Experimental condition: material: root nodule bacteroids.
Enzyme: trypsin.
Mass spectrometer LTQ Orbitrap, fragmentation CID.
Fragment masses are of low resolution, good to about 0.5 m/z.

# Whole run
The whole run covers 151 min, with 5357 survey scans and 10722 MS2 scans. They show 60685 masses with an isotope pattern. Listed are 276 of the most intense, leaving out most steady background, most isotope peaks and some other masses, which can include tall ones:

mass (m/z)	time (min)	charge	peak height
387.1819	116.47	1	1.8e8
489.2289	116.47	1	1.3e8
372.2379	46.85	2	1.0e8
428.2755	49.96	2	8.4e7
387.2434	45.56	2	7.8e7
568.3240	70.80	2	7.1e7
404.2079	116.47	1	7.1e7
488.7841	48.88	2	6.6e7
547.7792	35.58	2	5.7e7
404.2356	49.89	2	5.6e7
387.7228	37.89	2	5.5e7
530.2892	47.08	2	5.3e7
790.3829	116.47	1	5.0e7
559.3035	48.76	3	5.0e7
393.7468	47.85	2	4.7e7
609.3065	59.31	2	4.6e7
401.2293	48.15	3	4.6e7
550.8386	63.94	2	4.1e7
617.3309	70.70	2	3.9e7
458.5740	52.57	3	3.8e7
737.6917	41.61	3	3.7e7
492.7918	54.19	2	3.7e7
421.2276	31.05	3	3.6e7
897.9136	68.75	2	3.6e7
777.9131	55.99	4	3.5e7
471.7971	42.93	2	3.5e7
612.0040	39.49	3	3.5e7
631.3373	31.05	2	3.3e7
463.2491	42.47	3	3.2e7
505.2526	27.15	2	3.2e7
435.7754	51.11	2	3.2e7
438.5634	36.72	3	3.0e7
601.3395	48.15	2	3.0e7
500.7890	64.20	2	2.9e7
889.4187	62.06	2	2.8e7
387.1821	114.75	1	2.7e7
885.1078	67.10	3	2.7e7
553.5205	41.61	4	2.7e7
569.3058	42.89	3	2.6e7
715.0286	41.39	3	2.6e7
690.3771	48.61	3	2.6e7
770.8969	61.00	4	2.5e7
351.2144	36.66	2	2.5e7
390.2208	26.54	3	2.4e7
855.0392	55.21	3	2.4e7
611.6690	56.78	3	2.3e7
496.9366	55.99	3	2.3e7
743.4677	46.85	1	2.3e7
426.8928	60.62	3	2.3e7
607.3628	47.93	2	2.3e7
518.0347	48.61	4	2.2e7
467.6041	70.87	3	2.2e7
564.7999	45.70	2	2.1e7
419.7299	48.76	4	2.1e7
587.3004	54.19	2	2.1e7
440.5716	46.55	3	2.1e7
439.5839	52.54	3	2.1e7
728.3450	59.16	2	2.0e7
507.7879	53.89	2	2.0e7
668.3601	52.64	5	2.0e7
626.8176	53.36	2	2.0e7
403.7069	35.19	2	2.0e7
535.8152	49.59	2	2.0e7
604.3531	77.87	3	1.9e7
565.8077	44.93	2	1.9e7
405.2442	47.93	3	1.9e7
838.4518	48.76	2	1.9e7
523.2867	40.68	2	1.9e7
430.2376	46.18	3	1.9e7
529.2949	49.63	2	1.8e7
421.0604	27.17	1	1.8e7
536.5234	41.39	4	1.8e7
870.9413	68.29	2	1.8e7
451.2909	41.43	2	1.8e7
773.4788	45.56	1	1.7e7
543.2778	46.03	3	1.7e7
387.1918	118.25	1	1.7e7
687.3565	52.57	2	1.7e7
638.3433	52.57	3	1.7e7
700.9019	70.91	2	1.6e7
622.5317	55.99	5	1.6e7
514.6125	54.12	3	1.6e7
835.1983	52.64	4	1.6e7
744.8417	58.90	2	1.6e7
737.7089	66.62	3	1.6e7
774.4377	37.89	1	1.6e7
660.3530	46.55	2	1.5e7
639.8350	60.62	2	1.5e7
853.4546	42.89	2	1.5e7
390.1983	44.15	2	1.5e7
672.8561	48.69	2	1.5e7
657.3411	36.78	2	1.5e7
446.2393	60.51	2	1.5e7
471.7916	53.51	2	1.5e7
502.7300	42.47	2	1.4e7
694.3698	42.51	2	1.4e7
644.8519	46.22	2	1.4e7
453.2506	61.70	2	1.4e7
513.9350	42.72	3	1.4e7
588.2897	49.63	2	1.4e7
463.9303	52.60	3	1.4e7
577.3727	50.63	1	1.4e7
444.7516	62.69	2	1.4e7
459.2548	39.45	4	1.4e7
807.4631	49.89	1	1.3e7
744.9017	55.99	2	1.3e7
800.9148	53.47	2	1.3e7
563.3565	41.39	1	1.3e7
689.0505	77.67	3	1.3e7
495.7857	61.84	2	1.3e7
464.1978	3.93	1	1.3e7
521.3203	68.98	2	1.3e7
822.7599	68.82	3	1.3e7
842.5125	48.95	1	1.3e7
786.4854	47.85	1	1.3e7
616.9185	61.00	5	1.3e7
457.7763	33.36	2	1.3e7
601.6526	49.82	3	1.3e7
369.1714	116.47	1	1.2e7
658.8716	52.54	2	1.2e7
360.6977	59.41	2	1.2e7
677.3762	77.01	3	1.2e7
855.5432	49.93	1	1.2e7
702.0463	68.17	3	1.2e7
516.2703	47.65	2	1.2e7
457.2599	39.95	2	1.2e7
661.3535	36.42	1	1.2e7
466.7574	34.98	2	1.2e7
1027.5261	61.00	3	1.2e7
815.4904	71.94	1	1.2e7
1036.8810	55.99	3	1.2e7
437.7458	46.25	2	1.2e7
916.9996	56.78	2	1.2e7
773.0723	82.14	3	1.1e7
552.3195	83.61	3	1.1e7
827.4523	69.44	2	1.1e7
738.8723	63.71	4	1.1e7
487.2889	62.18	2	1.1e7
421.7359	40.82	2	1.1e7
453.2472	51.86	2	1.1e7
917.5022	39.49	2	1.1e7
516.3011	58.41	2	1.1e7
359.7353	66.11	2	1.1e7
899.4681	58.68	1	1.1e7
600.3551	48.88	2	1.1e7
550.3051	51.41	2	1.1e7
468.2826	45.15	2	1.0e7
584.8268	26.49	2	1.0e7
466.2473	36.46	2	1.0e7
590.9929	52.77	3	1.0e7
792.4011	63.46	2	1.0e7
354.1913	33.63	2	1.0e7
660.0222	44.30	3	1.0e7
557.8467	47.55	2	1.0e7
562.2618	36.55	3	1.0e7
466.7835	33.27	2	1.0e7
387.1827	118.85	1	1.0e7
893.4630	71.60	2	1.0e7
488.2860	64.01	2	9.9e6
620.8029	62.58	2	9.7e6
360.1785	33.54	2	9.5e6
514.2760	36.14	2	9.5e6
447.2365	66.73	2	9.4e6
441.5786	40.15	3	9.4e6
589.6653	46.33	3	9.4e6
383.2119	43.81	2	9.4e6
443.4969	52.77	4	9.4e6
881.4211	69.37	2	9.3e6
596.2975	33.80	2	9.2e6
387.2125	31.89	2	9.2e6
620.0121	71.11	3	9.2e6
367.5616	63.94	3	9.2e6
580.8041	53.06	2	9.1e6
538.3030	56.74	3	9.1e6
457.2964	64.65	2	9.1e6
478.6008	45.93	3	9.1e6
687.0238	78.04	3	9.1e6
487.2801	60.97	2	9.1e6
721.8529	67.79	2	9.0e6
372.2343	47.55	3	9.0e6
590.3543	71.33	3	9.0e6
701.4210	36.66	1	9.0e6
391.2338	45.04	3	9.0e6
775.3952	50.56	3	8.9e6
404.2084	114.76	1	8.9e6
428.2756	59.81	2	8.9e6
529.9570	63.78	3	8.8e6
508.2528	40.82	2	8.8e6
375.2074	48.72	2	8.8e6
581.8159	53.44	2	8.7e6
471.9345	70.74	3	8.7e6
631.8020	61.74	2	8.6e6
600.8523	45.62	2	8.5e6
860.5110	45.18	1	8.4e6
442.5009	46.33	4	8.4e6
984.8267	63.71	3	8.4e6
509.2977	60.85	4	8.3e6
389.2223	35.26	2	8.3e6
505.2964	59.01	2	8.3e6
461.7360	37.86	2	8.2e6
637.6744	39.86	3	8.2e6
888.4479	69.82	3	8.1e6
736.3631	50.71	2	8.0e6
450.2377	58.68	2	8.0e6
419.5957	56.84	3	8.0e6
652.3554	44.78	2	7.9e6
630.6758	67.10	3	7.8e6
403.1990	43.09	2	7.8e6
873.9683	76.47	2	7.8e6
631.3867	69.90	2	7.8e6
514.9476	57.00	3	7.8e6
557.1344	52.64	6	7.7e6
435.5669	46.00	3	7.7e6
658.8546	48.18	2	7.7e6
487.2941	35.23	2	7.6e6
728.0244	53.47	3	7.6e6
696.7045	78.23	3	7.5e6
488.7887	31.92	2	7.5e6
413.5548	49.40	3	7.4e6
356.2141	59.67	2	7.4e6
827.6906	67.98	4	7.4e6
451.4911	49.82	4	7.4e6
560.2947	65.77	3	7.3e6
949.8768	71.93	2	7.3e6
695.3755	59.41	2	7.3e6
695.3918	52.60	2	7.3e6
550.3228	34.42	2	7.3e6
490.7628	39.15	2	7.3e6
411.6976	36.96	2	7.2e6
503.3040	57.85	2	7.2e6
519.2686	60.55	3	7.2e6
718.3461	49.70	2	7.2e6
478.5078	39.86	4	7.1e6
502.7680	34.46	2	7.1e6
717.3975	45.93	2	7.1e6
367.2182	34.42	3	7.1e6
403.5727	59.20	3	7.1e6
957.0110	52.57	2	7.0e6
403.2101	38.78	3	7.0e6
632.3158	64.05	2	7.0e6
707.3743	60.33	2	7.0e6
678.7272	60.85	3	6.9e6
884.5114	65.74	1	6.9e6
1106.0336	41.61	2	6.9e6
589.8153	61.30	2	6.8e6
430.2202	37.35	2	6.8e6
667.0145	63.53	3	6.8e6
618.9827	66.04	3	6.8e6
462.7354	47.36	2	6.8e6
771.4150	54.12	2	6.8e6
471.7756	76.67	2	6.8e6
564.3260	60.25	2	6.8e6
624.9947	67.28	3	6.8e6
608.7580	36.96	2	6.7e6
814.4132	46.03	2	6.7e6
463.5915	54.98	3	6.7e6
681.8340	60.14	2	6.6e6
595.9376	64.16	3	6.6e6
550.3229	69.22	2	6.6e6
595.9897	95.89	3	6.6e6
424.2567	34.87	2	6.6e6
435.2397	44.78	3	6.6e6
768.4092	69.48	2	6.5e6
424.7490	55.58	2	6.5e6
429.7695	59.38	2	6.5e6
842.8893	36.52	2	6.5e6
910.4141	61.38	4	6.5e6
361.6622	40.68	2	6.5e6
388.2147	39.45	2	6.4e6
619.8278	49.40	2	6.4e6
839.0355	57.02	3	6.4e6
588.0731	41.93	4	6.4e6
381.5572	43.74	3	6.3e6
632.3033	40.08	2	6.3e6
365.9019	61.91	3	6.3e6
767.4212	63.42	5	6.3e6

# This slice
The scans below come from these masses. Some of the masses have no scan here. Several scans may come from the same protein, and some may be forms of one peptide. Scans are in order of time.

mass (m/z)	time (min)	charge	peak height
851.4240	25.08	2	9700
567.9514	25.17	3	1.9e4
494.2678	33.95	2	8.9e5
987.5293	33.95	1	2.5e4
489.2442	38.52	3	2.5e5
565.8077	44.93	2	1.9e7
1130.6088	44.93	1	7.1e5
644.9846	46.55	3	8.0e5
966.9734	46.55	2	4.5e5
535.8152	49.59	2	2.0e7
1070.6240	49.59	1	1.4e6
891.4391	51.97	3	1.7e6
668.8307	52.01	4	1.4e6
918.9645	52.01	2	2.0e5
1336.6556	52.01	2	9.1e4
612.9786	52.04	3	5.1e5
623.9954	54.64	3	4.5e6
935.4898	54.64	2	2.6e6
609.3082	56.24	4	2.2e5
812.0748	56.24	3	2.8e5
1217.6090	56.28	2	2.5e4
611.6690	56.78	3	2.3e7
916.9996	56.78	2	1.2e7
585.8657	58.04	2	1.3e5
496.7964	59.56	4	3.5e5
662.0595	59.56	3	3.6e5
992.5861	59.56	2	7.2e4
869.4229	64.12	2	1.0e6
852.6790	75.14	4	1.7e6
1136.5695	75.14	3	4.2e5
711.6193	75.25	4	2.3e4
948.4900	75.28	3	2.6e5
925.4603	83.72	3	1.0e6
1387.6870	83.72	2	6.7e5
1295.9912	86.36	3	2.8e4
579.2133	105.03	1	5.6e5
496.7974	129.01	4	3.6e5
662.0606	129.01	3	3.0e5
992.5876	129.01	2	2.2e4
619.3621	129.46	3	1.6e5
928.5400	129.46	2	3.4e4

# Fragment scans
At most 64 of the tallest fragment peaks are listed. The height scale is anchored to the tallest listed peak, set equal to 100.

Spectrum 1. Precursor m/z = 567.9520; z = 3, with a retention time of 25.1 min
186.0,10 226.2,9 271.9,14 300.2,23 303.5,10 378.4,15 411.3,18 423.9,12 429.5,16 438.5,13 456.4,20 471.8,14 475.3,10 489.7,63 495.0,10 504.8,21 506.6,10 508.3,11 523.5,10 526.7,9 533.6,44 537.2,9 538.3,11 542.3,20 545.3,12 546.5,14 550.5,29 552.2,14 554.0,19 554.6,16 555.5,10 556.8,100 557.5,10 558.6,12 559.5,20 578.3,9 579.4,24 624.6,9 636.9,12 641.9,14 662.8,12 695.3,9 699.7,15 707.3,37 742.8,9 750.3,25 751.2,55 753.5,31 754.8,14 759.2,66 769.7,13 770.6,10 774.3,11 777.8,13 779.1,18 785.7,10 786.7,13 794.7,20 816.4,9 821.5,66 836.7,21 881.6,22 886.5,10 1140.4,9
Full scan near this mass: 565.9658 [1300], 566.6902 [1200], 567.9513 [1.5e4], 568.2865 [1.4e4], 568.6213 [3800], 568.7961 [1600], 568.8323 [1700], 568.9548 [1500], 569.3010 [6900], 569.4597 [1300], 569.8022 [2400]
Candidate sequences:
1. NASRPINKNEAEAC(cam)K: secure
From: Phosphonate ABC transporter substrate-binding protein (GUK36_26135, A0A444HUQ4)
Labelled peaks:
mz,ion
378.4,y3
411.3,y7^2 or b4-H2O
429.5,b4
475.3,y8^2
489.7,b9-H2O^2
508.3,b5-H2O
578.3,y5
707.3,y6
753.5,b7
759.2,y13^2
794.7,y14^2
821.5,y7
881.6,b8

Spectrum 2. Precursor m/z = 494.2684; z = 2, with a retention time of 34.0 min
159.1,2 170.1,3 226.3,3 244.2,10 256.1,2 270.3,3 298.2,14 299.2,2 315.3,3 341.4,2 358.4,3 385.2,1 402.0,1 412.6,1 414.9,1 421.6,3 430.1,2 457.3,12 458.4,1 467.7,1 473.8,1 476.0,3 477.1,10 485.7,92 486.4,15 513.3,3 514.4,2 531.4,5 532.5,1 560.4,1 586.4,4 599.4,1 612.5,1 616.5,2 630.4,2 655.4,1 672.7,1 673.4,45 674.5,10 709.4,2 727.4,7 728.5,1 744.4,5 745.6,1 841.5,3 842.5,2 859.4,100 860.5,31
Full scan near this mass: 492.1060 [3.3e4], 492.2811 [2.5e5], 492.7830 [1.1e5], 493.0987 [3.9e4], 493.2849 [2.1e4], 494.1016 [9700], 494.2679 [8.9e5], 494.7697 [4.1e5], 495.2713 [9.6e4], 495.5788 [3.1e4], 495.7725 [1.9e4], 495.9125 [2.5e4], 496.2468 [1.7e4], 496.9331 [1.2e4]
Candidate sequences:
1. KWSEVNPK: secure
From: Phosphonate ABC transporter substrate-binding protein (GUK36_26135, A0A444HUQ4)
Labelled peaks:
mz,ion
226.3,y2-H2O
244.2,y2
298.2,b2-NH3
315.3,b2
358.4,y3
457.3,y4
458.4,y4 13C
485.7,precursor-H2O^2
513.3,b4-H2O
531.4,b4
532.5,b4 13C
586.4,y5
673.4,y6
674.5,y6 13C
727.4,b6-NH3
728.5,b6-NH3 13C
744.4,b6
859.4,y7
860.5,y7 13C

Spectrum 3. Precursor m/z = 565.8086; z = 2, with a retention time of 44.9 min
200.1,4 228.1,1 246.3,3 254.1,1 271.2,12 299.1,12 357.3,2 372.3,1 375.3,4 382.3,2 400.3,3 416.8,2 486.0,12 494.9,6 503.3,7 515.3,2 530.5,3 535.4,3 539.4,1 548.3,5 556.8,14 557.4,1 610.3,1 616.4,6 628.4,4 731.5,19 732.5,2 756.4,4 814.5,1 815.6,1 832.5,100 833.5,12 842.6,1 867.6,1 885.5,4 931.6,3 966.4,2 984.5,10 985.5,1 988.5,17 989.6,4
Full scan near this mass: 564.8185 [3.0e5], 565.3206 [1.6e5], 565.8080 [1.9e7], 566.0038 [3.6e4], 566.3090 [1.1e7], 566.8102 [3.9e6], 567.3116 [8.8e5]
Candidate sequences:
1. AAGVTDIQEVK: secure
From: Phosphonate ABC transporter substrate-binding protein (GUK36_26135, A0A444HUQ4)
Labelled peaks:
mz,ion
200.1,b3
246.3,y2
271.2,a4
299.1,b4
375.3,y3
382.3,b5-H2O
400.3,b5
486.0,y9-H2O^2
494.9,y9^2
503.3,y4
515.3,b6
530.5,y10^2
556.8,precursor-H2O^2
610.3,b7-H2O
616.4,y5
628.4,b7
731.5,y6
732.5,y6 13C
756.4,b8
832.5,y7
833.5,y7 13C
885.5,b9
931.6,y8
984.5,b10
985.5,b10 13C
988.5,y9
989.6,y9 13C

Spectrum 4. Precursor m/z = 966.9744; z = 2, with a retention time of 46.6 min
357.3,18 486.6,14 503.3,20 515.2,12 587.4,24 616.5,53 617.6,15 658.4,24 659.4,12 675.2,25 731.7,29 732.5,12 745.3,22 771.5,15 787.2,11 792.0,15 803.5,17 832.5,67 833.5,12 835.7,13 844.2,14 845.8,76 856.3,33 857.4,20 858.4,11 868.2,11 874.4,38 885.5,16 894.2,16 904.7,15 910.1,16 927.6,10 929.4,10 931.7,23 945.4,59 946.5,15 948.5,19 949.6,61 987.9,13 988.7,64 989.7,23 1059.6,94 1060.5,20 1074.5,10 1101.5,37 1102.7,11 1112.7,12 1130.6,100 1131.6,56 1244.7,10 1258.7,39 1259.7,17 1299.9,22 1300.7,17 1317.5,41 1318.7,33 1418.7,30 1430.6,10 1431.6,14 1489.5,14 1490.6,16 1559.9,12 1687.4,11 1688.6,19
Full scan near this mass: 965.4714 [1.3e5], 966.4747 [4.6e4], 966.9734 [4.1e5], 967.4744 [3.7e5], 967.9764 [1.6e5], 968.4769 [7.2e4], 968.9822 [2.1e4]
Compared with scan 3, the neutral mass is about 802.33 Da heavier. Shared peaks include that scan's y4, y5, y7 and y9. Shifted by that mass: that scan's b4 to 1101.5 (b11 here), b6 to 1317.5 (b13 here), b7 to 1430.6 (b14 here).
Candidate sequences:
1. NEAEAC(cam)KAAGVTDIQEVK: secure
From: Phosphonate ABC transporter substrate-binding protein (GUK36_26135, A0A444HUQ4)
Labelled peaks:
mz,ion
357.3,y3-H2O
503.3,y4
515.2,b5
616.5,y5
617.6,y5 13C
675.2,b6
745.3,y14^2
832.5,y7
833.5,y7 13C
845.8,y16^2
856.3,b8-H2O
874.4,b8
910.1,y17^2
945.4,b9
946.5,b9 13C
988.7,y9
989.7,y9 13C
1059.6,y10
1060.5,y10 13C
1101.5,b11
1102.7,b11 13C
1130.6,y11
1131.6,y11 13C
1258.7,y12
1259.7,y12 13C
1317.5,b13
1318.7,b13 13C
1418.7,y13
1430.6,b14

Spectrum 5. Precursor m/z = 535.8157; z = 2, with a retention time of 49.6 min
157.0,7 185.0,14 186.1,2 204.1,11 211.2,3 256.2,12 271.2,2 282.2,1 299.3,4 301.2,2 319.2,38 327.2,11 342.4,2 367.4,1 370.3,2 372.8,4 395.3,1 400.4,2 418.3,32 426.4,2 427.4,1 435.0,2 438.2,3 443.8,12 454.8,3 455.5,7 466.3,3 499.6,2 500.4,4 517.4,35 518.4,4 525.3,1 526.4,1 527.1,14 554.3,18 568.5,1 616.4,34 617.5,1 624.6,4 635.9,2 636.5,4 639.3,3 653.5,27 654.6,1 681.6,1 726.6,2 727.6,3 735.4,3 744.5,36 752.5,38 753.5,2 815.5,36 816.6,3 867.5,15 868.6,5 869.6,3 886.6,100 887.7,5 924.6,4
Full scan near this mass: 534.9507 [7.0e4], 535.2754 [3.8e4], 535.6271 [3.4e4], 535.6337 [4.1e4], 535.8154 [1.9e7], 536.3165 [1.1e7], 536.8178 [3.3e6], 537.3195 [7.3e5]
Candidate sequences:
1. ALAAQVVVDGK: secure
From: Phosphonate ABC transporter substrate-binding protein (GUK36_26135, A0A444HUQ4)
Labelled peaks:
mz,ion
185.0,b2
204.1,y2
256.2,b3
299.3,a4
301.2,y3-H2O
319.2,y3
327.2,b4
372.8,y7^2
418.3,y4
438.2,b5-NH3
443.8,y9^2
517.4,y5
518.4,y5 13C
527.1,precursor-H2O^2
554.3,b6
616.4,y6
617.5,y6 13C
636.5,b7-NH3
653.5,b7
654.6,b7 13C
735.4,b8-NH3
744.5,y7
752.5,b8
753.5,b8 13C
815.5,y8
816.6,y8 13C
867.5,b9
886.6,y9
887.7,y9 13C
924.6,b10

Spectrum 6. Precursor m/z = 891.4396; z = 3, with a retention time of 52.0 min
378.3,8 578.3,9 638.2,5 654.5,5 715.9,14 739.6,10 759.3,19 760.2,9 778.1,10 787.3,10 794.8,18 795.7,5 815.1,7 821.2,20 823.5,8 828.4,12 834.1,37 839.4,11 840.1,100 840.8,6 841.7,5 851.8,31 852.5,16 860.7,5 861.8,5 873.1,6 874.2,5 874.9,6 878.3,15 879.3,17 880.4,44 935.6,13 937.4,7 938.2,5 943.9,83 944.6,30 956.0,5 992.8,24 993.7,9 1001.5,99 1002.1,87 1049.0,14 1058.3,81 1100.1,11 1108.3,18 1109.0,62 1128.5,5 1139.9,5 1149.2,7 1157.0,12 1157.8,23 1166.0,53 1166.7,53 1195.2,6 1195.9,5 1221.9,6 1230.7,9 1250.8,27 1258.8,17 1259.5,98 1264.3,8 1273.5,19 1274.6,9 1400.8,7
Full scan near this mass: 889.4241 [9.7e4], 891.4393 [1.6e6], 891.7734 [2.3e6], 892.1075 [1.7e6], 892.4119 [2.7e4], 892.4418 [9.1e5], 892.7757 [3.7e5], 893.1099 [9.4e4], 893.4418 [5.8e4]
Against scan 1, this peptide measures about 970.46 Da heavier. Recurring here: that scan's y3, y5, y7 and y14^2.
Candidate sequences:
1. GVGEDTIDIANASRPINKNEAEAC(cam)K: secure
From: Phosphonate ABC transporter substrate-binding protein (GUK36_26135, A0A444HUQ4)
Labelled peaks:
mz,ion
378.3,y3
578.3,y5
654.5,b7-H2O
759.3,y13^2 or a8
787.3,b8
794.8,y14^2
821.2,y7
851.8,y15^2
943.9,y17^2
1001.5,y18^2
1108.3,y20^2
1166.0,y21^2
1258.8,y23^2
1273.5,y11
1274.6,y11 13C

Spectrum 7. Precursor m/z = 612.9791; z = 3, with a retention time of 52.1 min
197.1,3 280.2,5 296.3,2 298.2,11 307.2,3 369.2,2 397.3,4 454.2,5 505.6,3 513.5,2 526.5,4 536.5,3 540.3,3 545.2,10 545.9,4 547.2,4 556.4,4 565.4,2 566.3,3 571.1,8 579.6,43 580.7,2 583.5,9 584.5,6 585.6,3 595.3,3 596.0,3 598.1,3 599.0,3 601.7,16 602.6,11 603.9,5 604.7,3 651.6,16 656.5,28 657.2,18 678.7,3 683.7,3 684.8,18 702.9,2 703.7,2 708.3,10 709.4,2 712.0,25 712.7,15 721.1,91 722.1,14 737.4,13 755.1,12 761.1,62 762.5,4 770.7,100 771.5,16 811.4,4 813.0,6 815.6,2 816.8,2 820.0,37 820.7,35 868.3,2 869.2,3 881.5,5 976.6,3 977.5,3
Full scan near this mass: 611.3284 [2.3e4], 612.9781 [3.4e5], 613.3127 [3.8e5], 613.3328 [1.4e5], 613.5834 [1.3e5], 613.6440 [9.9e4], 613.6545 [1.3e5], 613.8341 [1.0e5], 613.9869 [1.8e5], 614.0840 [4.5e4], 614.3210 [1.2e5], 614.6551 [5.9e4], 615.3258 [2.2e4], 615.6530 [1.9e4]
Candidate sequences:
1. TPVVESGGTGAGLKEFC(cam)K: secure
From: Phosphonate ABC transporter substrate-binding protein (GUK36_26135, A0A444HUQ4)
Labelled peaks:
mz,ion
280.2,b3-H2O
298.2,b3
307.2,y2
397.3,b4
454.2,y3
526.5,b5
579.6,y17^3
583.5,y4
595.3,b6-H2O
656.5,y13^2
712.0,y14-H2O^2
721.1,y14^2
770.7,y15^2
820.0,y16^2
881.5,y7

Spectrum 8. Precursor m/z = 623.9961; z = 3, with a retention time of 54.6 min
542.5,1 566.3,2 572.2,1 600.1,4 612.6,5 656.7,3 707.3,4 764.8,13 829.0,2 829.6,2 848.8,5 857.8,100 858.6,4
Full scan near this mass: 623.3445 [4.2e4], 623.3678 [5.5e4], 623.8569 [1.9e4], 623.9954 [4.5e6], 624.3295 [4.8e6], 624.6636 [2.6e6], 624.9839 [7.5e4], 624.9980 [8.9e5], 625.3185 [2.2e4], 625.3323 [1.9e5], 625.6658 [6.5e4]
Against scan 6, this peptide measures about 802.33 Da lighter. Shifted by that mass, divided by the ion's charge: that scan's y18^2 to 600.1 (y11^2 here), y20^2 to 707.3 (y13^2 here), y21^2 to 764.8 (y14^2 here), y23^2 to 857.8 (y16^2 here).
Candidate sequences:
1. GVGEDTIDIANASRPINK: probable
From: Phosphonate ABC transporter substrate-binding protein (GUK36_26135, A0A444HUQ4)
Labelled peaks:
mz,ion
600.1,y11^2
656.7,y12^2
707.3,y13^2
764.8,y14^2
857.8,y16^2

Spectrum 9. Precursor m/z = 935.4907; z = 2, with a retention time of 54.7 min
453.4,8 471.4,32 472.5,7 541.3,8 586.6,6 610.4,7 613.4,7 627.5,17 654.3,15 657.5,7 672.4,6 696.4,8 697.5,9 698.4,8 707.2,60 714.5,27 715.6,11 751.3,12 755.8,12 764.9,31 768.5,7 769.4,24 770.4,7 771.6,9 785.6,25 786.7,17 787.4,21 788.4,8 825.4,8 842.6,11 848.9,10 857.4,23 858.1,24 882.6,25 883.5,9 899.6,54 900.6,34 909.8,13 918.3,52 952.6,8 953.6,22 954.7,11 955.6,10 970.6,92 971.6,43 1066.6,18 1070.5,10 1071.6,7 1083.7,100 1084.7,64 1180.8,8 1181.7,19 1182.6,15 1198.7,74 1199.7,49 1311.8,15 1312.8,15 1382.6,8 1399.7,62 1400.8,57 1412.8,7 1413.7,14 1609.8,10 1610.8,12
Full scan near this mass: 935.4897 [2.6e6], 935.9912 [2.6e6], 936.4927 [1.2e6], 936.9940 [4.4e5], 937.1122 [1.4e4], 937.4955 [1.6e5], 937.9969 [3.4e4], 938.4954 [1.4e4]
The same neutral mass as scan 8, at another charge and at about the same time. Shared peaks include scan 8's y13^2, y14^2 and y16^2.
Candidate sequences:
1. GVGEDTIDIANASRPINK: secure
From: Phosphonate ABC transporter substrate-binding protein (GUK36_26135, A0A444HUQ4)
Labelled peaks:
mz,ion
453.4,y4-H2O
471.4,y4
472.5,y4 13C
541.3,b6-H2O
610.4,y5-NH3
627.5,y5
654.3,b7-H2O
672.4,b7
696.4,y6-H2O
697.5,y6-NH3
707.2,y13^2
714.5,y6
715.6,y6 13C
764.9,y14^2
768.5,y7-NH3
769.4,b8-H2O
785.6,y7
787.4,b8
788.4,b8 13C
857.4,y16^2
882.6,y8-NH3 or b9-H2O
899.6,y8
952.6,y9-H2O
953.6,y9-NH3 or b10-H2O
970.6,y9
1066.6,y10-NH3
1083.7,y10
1084.7,y10 13C
1180.8,y11-H2O
1181.7,y11-NH3
1182.6,y11-NH3 13C
1198.7,y11
1199.7,y11 13C
1311.8,y12
1312.8,y12 13C
1399.7,b14
1400.8,b14 13C
1412.8,y13
1609.8,b16
1610.8,b16 13C

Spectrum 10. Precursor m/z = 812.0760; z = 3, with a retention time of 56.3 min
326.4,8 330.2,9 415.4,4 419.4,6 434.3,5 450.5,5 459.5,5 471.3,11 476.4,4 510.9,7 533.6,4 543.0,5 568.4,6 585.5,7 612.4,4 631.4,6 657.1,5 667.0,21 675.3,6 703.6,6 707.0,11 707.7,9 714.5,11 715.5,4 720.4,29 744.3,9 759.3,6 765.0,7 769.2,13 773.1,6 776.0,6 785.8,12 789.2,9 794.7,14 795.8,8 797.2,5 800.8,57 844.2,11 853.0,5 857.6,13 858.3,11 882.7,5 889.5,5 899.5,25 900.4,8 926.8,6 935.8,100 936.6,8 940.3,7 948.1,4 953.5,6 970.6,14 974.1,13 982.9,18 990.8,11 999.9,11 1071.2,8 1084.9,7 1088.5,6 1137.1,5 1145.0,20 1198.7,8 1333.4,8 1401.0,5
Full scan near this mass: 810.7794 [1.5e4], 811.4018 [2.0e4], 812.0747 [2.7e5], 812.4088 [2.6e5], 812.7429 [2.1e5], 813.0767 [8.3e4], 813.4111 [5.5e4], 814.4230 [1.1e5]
Relative to scan 9, the neutral mass is about 564.24 Da heavier. The peaks in common include that scan's y4, y6, y8, y9, y11, y13^2 and y16^2.
Candidate sequences:
1. EFC(cam)KGVGEDTIDIANASRPINK: secure
From: Phosphonate ABC transporter substrate-binding protein (GUK36_26135, A0A444HUQ4)
Labelled peaks:
mz,ion
471.3,y4
667.0,y19^3
707.0,y13^2
714.5,y6
715.5,y6 13C
720.4,y20^3
769.2,y21^3
857.6,y16^2
889.5,b8-H2O
899.5,y8
900.4,y8 13C
935.8,y18^2
970.6,y9
982.9,b18^2
990.8,y19-H2O^2
999.9,y19^2
1198.7,y11

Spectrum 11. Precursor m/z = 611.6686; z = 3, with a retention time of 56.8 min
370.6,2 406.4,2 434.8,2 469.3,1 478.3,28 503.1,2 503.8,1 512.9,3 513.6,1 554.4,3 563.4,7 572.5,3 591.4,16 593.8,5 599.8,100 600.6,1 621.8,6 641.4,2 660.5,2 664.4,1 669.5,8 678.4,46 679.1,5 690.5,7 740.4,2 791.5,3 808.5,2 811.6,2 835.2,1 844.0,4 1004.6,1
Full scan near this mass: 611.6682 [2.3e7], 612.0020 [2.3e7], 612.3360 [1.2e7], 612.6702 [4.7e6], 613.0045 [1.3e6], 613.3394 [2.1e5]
Candidate sequences:
1. RDQIQVAGSSTVLPYAK: secure
From: Phosphonate ABC transporter substrate-binding protein (GUK36_26135, A0A444HUQ4)
Labelled peaks:
mz,ion
406.4,b7^2
478.3,y4
512.9,b10-H2O^2
563.4,b11-H2O^2
572.5,b11^2
591.4,y5
621.8,b12^2
641.4,b5
669.5,b13-H2O^2
678.4,b13^2
690.5,y6
740.4,b6
791.5,y7
844.0,b16^2

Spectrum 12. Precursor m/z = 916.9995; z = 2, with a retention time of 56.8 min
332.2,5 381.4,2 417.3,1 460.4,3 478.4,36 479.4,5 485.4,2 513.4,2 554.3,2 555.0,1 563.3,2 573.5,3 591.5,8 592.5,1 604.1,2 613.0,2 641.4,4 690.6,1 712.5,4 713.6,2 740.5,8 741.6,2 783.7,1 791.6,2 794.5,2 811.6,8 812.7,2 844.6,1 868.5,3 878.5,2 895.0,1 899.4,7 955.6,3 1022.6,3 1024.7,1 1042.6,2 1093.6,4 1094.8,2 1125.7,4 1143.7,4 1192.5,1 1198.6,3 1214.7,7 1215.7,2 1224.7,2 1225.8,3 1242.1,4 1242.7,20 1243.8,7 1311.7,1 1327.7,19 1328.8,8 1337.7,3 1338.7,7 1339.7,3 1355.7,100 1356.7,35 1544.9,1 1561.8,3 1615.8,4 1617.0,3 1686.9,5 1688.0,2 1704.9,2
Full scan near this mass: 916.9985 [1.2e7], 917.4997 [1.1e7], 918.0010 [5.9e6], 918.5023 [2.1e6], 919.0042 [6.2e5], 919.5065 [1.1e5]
Same neutral mass as scan 11, in a different charge state and at about the same time. Shared peaks include that scan's b5, b6, y4 and y5.
Candidate sequences:
1. RDQIQVAGSSTVLPYAK: secure
From: Phosphonate ABC transporter substrate-binding protein (GUK36_26135, A0A444HUQ4)
Labelled peaks:
mz,ion
460.4,y4-H2O
478.4,y4
479.4,y4 13C
485.4,a4
513.4,b4
573.5,y5-H2O
591.5,y5
592.5,y5 13C
641.4,b5
712.5,a6
740.5,b6
741.6,b6 13C
794.5,b7-NH3
811.6,b7
812.7,b7 13C
868.5,b8
955.6,b9
1022.6,y10
1042.6,b10
1093.6,y11
1094.8,y11 13C
1125.7,b11-H2O
1143.7,b11
1214.7,a12
1224.7,b12-H2O
1225.8,b12-NH3
1242.7,b12
1243.8,b12 13C
1327.7,a13
1337.7,b13-H2O
1338.7,b13-NH3
1339.7,b13-NH3 13C
1355.7,b13
1356.7,b13 13C
1561.8,y15
1615.8,b15
1617.0,b15 13C
1686.9,b16
1688.0,b16 13C

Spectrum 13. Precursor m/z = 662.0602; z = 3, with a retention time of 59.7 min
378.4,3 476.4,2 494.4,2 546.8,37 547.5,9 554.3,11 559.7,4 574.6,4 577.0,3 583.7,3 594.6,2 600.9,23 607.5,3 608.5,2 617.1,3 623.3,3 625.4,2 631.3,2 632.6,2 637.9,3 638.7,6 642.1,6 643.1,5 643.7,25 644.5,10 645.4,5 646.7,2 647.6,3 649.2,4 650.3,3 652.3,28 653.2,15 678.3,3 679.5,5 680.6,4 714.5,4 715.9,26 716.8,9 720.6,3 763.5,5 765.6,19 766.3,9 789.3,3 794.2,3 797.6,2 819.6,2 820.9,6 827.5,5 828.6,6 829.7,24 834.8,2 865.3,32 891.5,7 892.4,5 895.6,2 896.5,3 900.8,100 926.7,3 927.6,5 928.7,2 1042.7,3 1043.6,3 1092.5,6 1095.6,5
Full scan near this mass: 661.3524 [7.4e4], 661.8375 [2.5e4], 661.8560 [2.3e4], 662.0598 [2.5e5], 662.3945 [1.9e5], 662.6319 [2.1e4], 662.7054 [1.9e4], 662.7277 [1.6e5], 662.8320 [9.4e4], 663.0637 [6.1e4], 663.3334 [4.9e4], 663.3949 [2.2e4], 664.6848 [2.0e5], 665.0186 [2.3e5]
Relative to scan 5, this peptide measures about 913.54 Da heavier. Recurring here: that scan's b6. Moved by the same mass, divided by the ion's charge: that scan's y7^2 to 829.7 (y15^2 here), y9^2 to 900.8 (y17^2 here).
Candidate sequences:
1. ALAAQVVVDGKLVANPYKK: secure
From: Phosphonate ABC transporter substrate-binding protein (GUK36_26135, A0A444HUQ4)
Labelled peaks:
mz,ion
547.5,y15-H2O^3
554.3,b6
600.9,y17^3
649.2,y5
715.9,y13^2
819.6,y7
829.7,y15^2
865.3,y16^2
900.8,y17^2

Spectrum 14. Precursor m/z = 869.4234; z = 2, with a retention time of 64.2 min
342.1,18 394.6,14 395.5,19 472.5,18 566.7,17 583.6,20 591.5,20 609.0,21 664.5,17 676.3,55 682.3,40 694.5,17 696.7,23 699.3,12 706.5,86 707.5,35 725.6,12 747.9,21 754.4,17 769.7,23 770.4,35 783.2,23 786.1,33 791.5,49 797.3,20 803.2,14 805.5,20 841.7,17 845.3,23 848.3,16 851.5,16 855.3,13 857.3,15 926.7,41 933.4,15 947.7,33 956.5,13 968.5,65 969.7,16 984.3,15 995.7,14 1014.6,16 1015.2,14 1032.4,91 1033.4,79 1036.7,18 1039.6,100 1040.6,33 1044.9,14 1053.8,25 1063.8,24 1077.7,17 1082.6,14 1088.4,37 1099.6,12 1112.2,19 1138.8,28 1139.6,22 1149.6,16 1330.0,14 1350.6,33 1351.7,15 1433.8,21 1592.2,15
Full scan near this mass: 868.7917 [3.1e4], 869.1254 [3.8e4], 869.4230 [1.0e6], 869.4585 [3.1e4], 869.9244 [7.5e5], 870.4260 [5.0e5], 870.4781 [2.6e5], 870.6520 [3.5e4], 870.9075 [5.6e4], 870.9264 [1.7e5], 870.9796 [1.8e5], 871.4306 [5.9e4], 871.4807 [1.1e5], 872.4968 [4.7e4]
Candidate sequences:
1. DASNPDVAYVPADIYK: secure
From: Phosphonate ABC transporter substrate-binding protein (GUK36_26135, A0A444HUQ4)
Labelled peaks:
mz,ion
676.3,y12^2
682.3,b7-NH3
699.3,b7
706.5,y6
707.5,y6 13C
770.4,b8
805.5,y7
933.4,b9
968.5,y8
1014.6,b10-H2O
1032.4,b10
1039.6,y9
1040.6,y9 13C
1138.8,y10
1350.6,y12
1351.7,y12 13C

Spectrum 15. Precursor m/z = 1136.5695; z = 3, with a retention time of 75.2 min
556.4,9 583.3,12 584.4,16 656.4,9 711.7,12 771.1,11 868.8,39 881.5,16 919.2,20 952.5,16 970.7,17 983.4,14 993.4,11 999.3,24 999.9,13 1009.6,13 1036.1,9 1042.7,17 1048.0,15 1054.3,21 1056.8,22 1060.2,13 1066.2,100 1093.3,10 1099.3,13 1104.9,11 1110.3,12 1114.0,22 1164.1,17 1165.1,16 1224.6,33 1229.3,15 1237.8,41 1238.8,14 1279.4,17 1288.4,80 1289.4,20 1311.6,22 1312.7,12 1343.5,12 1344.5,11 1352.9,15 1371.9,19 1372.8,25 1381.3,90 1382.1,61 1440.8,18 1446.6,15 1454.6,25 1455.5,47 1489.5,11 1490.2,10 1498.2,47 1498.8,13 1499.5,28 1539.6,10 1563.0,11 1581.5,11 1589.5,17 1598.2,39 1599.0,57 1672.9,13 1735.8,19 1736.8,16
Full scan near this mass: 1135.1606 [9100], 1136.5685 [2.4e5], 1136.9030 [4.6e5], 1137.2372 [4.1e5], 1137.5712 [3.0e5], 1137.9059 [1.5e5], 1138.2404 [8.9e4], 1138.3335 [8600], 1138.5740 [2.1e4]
Against scan 7, the neutral mass is about 1570.77 Da heavier. The peaks in common include that scan's y4, y7 and y13^2.
Candidate sequences:
1. IVAESFGETFTNFKTPVVESGGTGAGLKEFC(cam)K: secure
From: Phosphonate ABC transporter substrate-binding protein (GUK36_26135, A0A444HUQ4)
Labelled peaks:
mz,ion
583.3,y4
584.4,y11^2
656.4,y13^2
868.8,y17^2
881.5,y7
919.2,y18^2
952.5,y8
983.4,y19^2
999.3,y28^3
1009.6,y9
1056.8,y20^2
1066.2,y30^3
1114.0,y21^2
1164.1,y22^2
1224.6,y12
1237.8,y23^2
1288.4,y24^2
1311.6,y13
1312.7,y13 13C
1352.9,y25^2
1381.3,y26^2
1440.8,y14
1454.6,y27^2
1498.2,y28^2
1539.6,y15
1563.0,y29^2
1598.2,y30^2
1672.9,b15
1735.8,y17
1736.8,y17 13C

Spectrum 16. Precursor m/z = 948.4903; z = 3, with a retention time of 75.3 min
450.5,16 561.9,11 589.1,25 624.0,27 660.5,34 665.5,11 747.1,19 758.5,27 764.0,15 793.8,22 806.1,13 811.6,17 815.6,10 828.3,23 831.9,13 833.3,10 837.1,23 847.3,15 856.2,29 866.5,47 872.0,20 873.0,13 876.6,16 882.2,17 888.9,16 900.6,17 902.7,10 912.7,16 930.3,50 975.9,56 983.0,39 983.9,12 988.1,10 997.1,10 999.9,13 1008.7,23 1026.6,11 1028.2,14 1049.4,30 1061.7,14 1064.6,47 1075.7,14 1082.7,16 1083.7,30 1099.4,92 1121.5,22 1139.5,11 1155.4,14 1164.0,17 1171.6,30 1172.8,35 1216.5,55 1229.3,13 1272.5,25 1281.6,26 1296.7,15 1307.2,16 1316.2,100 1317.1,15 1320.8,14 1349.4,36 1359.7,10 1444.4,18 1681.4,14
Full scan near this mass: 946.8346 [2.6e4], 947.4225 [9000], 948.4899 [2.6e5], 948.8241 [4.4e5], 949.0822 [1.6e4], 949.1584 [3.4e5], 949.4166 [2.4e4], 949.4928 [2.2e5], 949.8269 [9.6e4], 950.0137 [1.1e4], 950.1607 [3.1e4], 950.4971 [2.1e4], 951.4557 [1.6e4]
Relative to scan 15, this peptide measures about 564.24 Da lighter. Moved by the same mass, divided by the ion's charge: that scan's y12 to 660.5 (y8 here), y17 to 1171.6 (y13 here), y21^2 to 831.9 (y17^2 here), y22^2 to 882.2 (y18^2 here), y26^2 to 1099.4 (y22^2 here).
Candidate sequences:
1. IVAESFGETFTNFKTPVVESGGTGAGLK: secure
From: Phosphonate ABC transporter substrate-binding protein (GUK36_26135, A0A444HUQ4)
Labelled peaks:
mz,ion
660.5,y8
831.9,y17^2
833.3,b8
837.1,b15^2
876.6,y10 or b16-H2O^2
882.2,y18^2
1049.4,b19^2
1061.7,y21-H2O^2
1083.7,b20-H2O^2
1099.4,y22^2
1121.5,b21^2
1171.6,y13
1172.8,y23^2
1216.5,y24^2
1296.7,b12
1316.2,y26^2
1349.4,b27^2

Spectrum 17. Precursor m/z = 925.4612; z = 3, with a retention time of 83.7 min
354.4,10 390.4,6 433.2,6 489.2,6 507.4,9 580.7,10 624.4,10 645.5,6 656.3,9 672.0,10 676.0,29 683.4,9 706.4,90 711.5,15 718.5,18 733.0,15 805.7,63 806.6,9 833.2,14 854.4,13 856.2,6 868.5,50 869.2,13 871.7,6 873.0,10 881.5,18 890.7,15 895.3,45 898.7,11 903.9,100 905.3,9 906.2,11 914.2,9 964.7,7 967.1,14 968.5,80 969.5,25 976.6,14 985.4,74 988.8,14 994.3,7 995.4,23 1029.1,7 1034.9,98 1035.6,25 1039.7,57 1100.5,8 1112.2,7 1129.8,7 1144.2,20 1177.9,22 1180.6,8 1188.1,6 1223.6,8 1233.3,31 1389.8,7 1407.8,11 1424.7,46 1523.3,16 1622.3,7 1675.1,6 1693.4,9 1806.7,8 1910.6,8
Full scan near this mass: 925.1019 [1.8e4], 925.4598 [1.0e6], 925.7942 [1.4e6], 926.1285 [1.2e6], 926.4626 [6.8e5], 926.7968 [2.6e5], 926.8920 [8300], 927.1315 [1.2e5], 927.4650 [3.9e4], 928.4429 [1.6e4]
Compared with scan 14, the neutral mass is about 1036.53 Da heavier. The peaks in common include scan 14's y6, y7, y8, y9 and y12^2.
Candidate sequences:
1. IGYDGIVFATDASNPDVAYVPADIYK: probable
From: Phosphonate ABC transporter substrate-binding protein (GUK36_26135, A0A444HUQ4)
Labelled peaks:
mz,ion
656.3,b13^2
676.0,y12^2
706.4,y6
718.5,b7
733.0,y13^2
805.7,y7
806.6,y7 13C
868.5,b17^2
895.3,b18-H2O^2
903.9,b18^2
968.5,y8
969.5,y8 13C
976.6,b19-H2O^2
985.4,b19^2
1029.1,y19^2
1034.9,b20^2
1039.7,y9
1223.6,b12
1233.3,b24^2
1424.7,b14

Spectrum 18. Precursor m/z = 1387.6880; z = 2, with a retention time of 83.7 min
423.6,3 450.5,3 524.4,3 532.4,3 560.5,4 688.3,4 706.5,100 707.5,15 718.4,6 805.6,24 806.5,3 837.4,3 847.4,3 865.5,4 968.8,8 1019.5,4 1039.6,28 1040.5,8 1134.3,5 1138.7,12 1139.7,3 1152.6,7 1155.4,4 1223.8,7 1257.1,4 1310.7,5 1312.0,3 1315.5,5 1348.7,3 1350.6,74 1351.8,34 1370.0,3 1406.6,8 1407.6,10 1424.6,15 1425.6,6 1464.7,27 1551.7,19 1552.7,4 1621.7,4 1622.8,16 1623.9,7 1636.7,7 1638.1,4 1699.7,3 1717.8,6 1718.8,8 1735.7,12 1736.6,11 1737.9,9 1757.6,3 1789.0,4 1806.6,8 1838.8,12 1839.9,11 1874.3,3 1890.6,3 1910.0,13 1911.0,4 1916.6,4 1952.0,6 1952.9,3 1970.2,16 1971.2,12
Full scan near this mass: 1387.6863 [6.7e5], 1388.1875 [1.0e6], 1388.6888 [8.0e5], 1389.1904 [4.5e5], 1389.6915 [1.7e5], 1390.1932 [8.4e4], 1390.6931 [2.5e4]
Same neutral mass as scan 17, in a different charge state and at about the same time. The peaks in common include scan 17's b7, b12, b14, y6, y7, y8 and y9.
Candidate sequences:
1. IGYDGIVFATDASNPDVAYVPADIYK: secure
From: Phosphonate ABC transporter substrate-binding protein (GUK36_26135, A0A444HUQ4)
Labelled peaks:
mz,ion
688.3,y6-H2O
706.5,y6
707.5,y6 13C
718.4,b7
805.6,y7
806.5,y7 13C
837.4,a8
847.4,b8-H2O
865.5,b8
968.8,y8
1019.5,b10-H2O
1039.6,y9
1040.5,y9 13C
1138.7,y10
1139.7,y10 13C
1152.6,b11
1223.8,b12
1310.7,b13
1350.6,y12
1406.6,b14-H2O
1407.6,b14-NH3
1424.6,b14
1425.6,b14 13C
1464.7,y13
1551.7,y14
1552.7,y14 13C
1622.8,y15
1623.9,y15 13C
1636.7,b16
1717.8,b17-H2O
1718.8,b17-NH3
1735.7,b17
1736.6,b17 13C
1737.9,y16
1789.0,b18-H2O
1806.6,b18
1838.8,y17
1839.9,y17 13C
1910.0,y18
1911.0,y18 13C
1952.0,b19-H2O

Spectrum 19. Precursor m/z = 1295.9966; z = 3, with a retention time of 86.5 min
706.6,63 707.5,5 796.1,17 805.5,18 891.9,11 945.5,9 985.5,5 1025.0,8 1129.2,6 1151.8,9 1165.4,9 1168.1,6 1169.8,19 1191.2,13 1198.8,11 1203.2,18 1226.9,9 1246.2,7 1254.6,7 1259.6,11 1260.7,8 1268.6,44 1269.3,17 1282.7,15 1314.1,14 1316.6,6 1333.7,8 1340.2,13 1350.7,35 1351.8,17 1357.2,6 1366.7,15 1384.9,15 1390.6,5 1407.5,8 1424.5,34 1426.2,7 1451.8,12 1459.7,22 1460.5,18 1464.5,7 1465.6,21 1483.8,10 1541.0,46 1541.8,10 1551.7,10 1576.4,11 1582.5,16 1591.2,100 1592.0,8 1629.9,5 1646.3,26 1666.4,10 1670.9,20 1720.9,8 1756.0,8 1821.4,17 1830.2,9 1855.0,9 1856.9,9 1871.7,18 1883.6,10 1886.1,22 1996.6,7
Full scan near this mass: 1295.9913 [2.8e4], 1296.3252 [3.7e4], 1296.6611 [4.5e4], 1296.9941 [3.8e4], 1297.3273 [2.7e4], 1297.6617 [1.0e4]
Relative to scan 17, this peptide measures about 1111.61 Da heavier. Shared peaks include scan 17's y6 and y7. Shifted by that mass, divided by the ion's charge: scan 17's b17^2 to 1424.5 (b28^2 here), b18^2 to 1459.7 (b29^2 here), b19^2 to 1541.0 (b30^2 here).
Candidate sequences:
1. AAGVTDIQEVKIGYDGIVFATDASNPDVAYVPADIYK: probable
From: Phosphonate ABC transporter substrate-binding protein (GUK36_26135, A0A444HUQ4)
Labelled peaks:
mz,ion
706.6,y6
707.5,y6 13C
805.5,y7
1025.0,b20^2
1168.1,b23^2
1259.6,b25-H2O^2
1268.6,b25^2
1282.7,b13
1333.7,y12-NH3
1350.7,y12
1351.8,y12 13C
1424.5,b28^2
1451.8,y27^2
1459.7,b29^2
1541.0,b30^2
1551.7,y14
1591.2,b31^2
1629.9,y30^2
1720.9,y16-NH3

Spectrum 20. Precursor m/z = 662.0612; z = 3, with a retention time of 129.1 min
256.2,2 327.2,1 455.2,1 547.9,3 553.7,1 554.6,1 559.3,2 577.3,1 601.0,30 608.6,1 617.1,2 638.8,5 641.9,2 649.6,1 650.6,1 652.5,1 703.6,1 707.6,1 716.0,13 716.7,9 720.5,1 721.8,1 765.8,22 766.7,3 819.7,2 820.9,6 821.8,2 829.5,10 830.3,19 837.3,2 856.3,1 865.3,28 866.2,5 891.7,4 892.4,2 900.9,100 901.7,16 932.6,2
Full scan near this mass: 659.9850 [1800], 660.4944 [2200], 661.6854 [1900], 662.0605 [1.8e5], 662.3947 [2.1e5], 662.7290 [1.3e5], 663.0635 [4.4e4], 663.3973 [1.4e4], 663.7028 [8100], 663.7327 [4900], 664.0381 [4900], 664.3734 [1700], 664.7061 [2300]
Same precursor as scan 13, but 69 min later. Shared peaks include scan 13's y13^2, y15^2, y16^2, y17^2 and y17^3.
Candidate sequences:
1. ALAAQVVVDGKLVANPYKK: secure
From: Phosphonate ABC transporter substrate-binding protein (GUK36_26135, A0A444HUQ4)
Labelled peaks:
mz,ion
559.3,y10^2
601.0,y17^3
617.1,y11^2
638.8,y18^3
716.0,y13^2
765.8,y14^2
829.5,y15^2
865.3,y16^2
891.7,y17-H2O^2
900.9,y17^2

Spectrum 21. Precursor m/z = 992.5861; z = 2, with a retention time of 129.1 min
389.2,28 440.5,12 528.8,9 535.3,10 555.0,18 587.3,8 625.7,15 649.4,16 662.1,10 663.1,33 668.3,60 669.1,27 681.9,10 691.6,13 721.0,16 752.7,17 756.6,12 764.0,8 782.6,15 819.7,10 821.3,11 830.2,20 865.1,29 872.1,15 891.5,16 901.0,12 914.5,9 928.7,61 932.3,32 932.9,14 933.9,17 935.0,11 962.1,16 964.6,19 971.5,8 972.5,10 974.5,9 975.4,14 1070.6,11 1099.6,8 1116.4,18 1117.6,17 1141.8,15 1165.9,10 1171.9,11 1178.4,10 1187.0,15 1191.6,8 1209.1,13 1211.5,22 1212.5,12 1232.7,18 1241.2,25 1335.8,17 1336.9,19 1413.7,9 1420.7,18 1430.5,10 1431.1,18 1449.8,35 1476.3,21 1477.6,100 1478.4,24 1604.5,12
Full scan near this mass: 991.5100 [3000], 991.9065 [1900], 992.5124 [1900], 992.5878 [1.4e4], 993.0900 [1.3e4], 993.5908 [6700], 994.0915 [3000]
The same neutral mass as scan 13, at another charge, but 69 min later. Shared peaks include that scan's y5, y7 and y16^2.
Candidate sequences:
1. ALAAQVVVDGKLVANPYKK: secure
From: Phosphonate ABC transporter substrate-binding protein (GUK36_26135, A0A444HUQ4)
Labelled peaks:
mz,ion
535.3,y4
649.4,y5
668.3,b14^2
752.7,b8
819.7,y7
865.1,y16^2
914.5,y8-H2O
932.3,y8
1165.9,b12
1232.7,y11
1335.8,b14
1413.7,y13-NH3
1449.8,b15

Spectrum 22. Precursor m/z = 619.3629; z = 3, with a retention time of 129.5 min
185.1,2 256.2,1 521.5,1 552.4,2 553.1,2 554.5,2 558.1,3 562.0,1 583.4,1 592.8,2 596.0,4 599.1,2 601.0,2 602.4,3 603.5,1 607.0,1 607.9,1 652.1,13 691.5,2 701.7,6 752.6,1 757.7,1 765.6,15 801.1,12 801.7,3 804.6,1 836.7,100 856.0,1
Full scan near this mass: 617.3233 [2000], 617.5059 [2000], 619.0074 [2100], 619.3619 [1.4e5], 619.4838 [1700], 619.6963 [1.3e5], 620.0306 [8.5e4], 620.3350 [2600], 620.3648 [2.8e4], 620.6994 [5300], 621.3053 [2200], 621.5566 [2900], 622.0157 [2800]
Relative to scan 13, the neutral mass is about 128.09 Da lighter. The peaks in common include scan 13's b6. Moved by the same mass, divided by the ion's charge: scan 13's y13^2 to 652.1 (y12^2 here), y16^2 to 801.1 (y15^2 here), y17^2 to 836.7 (y16^2 here), y17^3 to 558.1 (y16^3 here).
Candidate sequences:
1. ALAAQVVVDGKLVANPYK: secure
From: Phosphonate ABC transporter substrate-binding protein (GUK36_26135, A0A444HUQ4)
Labelled peaks:
mz,ion
554.5,b6
558.1,y16^3
596.0,y17^3
602.4,y11^2
652.1,y12^2
701.7,y13^2
801.1,y15^2
836.7,y16^2

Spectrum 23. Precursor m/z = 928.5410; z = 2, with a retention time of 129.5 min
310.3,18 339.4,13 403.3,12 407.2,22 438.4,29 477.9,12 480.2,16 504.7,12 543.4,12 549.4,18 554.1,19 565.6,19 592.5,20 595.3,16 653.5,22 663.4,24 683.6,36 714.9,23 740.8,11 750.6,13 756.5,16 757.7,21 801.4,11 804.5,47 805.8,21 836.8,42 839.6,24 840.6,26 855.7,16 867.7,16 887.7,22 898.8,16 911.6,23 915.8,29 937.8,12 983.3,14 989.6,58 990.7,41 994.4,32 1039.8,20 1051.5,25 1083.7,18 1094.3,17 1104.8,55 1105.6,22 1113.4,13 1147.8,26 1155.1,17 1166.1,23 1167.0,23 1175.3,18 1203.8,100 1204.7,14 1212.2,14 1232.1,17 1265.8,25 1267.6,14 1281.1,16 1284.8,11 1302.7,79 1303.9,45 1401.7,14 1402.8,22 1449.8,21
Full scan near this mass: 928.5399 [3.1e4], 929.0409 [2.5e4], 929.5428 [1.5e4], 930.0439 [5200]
Against scan 21, the neutral mass is about 128.09 Da lighter. The peaks in common include scan 21's b15. Shifted by that mass: scan 21's y4 to 407.2 (y3 here), y8 to 804.5 (y7 here), y11 to 1104.8 (y10 here).
Candidate sequences:
1. ALAAQVVVDGKLVANPYK: secure
From: Phosphonate ABC transporter substrate-binding protein (GUK36_26135, A0A444HUQ4)
Labelled peaks:
mz,ion
310.3,y2
407.2,y3
438.4,b5-NH3
592.5,y5
653.5,b7
804.5,y7
836.8,y16^2
855.7,b17^2
867.7,b9
989.6,y9
990.7,y9 13C
1104.8,y10
1105.6,y10 13C
1147.8,b12-H2O
1203.8,y11
1204.7,y11 13C
1284.8,y12-H2O
1302.7,y12
1303.9,y12 13C
1401.7,y13
1449.8,b15

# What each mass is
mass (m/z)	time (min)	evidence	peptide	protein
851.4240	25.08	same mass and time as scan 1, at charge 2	NASRPINKNEAEAC(cam)K	Phosphonate ABC transporter substrate-binding protein (A0A444HUQ4)
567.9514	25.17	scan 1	NASRPINKNEAEAC(cam)K	Phosphonate ABC transporter substrate-binding protein (A0A444HUQ4)
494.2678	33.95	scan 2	KWSEVNPK	Phosphonate ABC transporter substrate-binding protein (A0A444HUQ4)
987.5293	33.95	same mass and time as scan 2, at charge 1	KWSEVNPK	Phosphonate ABC transporter substrate-binding protein (A0A444HUQ4)
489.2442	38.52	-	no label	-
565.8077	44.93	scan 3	AAGVTDIQEVK	Phosphonate ABC transporter substrate-binding protein (A0A444HUQ4)
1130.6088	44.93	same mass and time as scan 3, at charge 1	AAGVTDIQEVK	Phosphonate ABC transporter substrate-binding protein (A0A444HUQ4)
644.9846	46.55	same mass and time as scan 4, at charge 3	NEAEAC(cam)KAAGVTDIQEVK	Phosphonate ABC transporter substrate-binding protein (A0A444HUQ4)
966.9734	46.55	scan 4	NEAEAC(cam)KAAGVTDIQEVK	Phosphonate ABC transporter substrate-binding protein (A0A444HUQ4)
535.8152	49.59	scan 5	ALAAQVVVDGK	Phosphonate ABC transporter substrate-binding protein (A0A444HUQ4)
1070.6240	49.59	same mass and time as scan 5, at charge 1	ALAAQVVVDGK	Phosphonate ABC transporter substrate-binding protein (A0A444HUQ4)
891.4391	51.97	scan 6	GVGEDTIDIANASRPINKNEAEAC(cam)K	Phosphonate ABC transporter substrate-binding protein (A0A444HUQ4)
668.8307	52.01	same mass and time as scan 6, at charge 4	GVGEDTIDIANASRPINKNEAEAC(cam)K	Phosphonate ABC transporter substrate-binding protein (A0A444HUQ4)
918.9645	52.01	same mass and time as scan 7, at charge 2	TPVVESGGTGAGLKEFC(cam)K	Phosphonate ABC transporter substrate-binding protein (A0A444HUQ4)
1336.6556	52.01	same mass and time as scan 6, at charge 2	GVGEDTIDIANASRPINKNEAEAC(cam)K	Phosphonate ABC transporter substrate-binding protein (A0A444HUQ4)
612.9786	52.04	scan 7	TPVVESGGTGAGLKEFC(cam)K	Phosphonate ABC transporter substrate-binding protein (A0A444HUQ4)
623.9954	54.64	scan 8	GVGEDTIDIANASRPINK	Phosphonate ABC transporter substrate-binding protein (A0A444HUQ4)
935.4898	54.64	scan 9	GVGEDTIDIANASRPINK	Phosphonate ABC transporter substrate-binding protein (A0A444HUQ4)
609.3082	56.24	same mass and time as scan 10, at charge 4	EFC(cam)KGVGEDTIDIANASRPINK	Phosphonate ABC transporter substrate-binding protein (A0A444HUQ4)
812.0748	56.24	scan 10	EFC(cam)KGVGEDTIDIANASRPINK	Phosphonate ABC transporter substrate-binding protein (A0A444HUQ4)
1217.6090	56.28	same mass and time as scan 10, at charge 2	EFC(cam)KGVGEDTIDIANASRPINK	Phosphonate ABC transporter substrate-binding protein (A0A444HUQ4)
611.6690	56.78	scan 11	RDQIQVAGSSTVLPYAK	Phosphonate ABC transporter substrate-binding protein (A0A444HUQ4)
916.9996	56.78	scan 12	RDQIQVAGSSTVLPYAK	Phosphonate ABC transporter substrate-binding protein (A0A444HUQ4)
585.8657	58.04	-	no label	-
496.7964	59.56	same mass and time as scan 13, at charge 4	ALAAQVVVDGKLVANPYKK	Phosphonate ABC transporter substrate-binding protein (A0A444HUQ4)
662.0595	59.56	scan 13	ALAAQVVVDGKLVANPYKK	Phosphonate ABC transporter substrate-binding protein (A0A444HUQ4)
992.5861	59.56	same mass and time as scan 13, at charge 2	ALAAQVVVDGKLVANPYKK	Phosphonate ABC transporter substrate-binding protein (A0A444HUQ4)
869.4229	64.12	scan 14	DASNPDVAYVPADIYK	Phosphonate ABC transporter substrate-binding protein (A0A444HUQ4)
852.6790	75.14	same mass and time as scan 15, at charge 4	IVAESFGETFTNFKTPVVESGGTGAGLKEFC(cam)K	Phosphonate ABC transporter substrate-binding protein (A0A444HUQ4)
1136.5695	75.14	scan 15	IVAESFGETFTNFKTPVVESGGTGAGLKEFC(cam)K	Phosphonate ABC transporter substrate-binding protein (A0A444HUQ4)
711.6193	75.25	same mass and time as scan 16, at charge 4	IVAESFGETFTNFKTPVVESGGTGAGLK	Phosphonate ABC transporter substrate-binding protein (A0A444HUQ4)
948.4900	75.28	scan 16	IVAESFGETFTNFKTPVVESGGTGAGLK	Phosphonate ABC transporter substrate-binding protein (A0A444HUQ4)
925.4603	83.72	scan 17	IGYDGIVFATDASNPDVAYVPADIYK	Phosphonate ABC transporter substrate-binding protein (A0A444HUQ4)
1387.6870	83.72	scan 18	IGYDGIVFATDASNPDVAYVPADIYK	Phosphonate ABC transporter substrate-binding protein (A0A444HUQ4)
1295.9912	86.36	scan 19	AAGVTDIQEVKIGYDGIVFATDASNPDVAYVPADIYK	Phosphonate ABC transporter substrate-binding protein (A0A444HUQ4)
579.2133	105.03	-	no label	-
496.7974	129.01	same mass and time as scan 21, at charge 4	ALAAQVVVDGKLVANPYKK	Phosphonate ABC transporter substrate-binding protein (A0A444HUQ4)
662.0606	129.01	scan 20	ALAAQVVVDGKLVANPYKK	Phosphonate ABC transporter substrate-binding protein (A0A444HUQ4)
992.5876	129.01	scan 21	ALAAQVVVDGKLVANPYKK	Phosphonate ABC transporter substrate-binding protein (A0A444HUQ4)
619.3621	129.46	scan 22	ALAAQVVVDGKLVANPYK	Phosphonate ABC transporter substrate-binding protein (A0A444HUQ4)
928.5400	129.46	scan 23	ALAAQVVVDGKLVANPYK	Phosphonate ABC transporter substrate-binding protein (A0A444HUQ4)

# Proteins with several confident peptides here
- Scans 1, 2, 3, 4, 5, 6, 7, 8, 9, 10, 11, 12, 13, 14, 15, 16, 17, 18, 19, 20, 21, 22 and 23: 17 peptides of Phosphonate ABC transporter substrate-binding protein (GUK36_26135, A0A444HUQ4). These scans cover residues 24-160 of its 344 residues.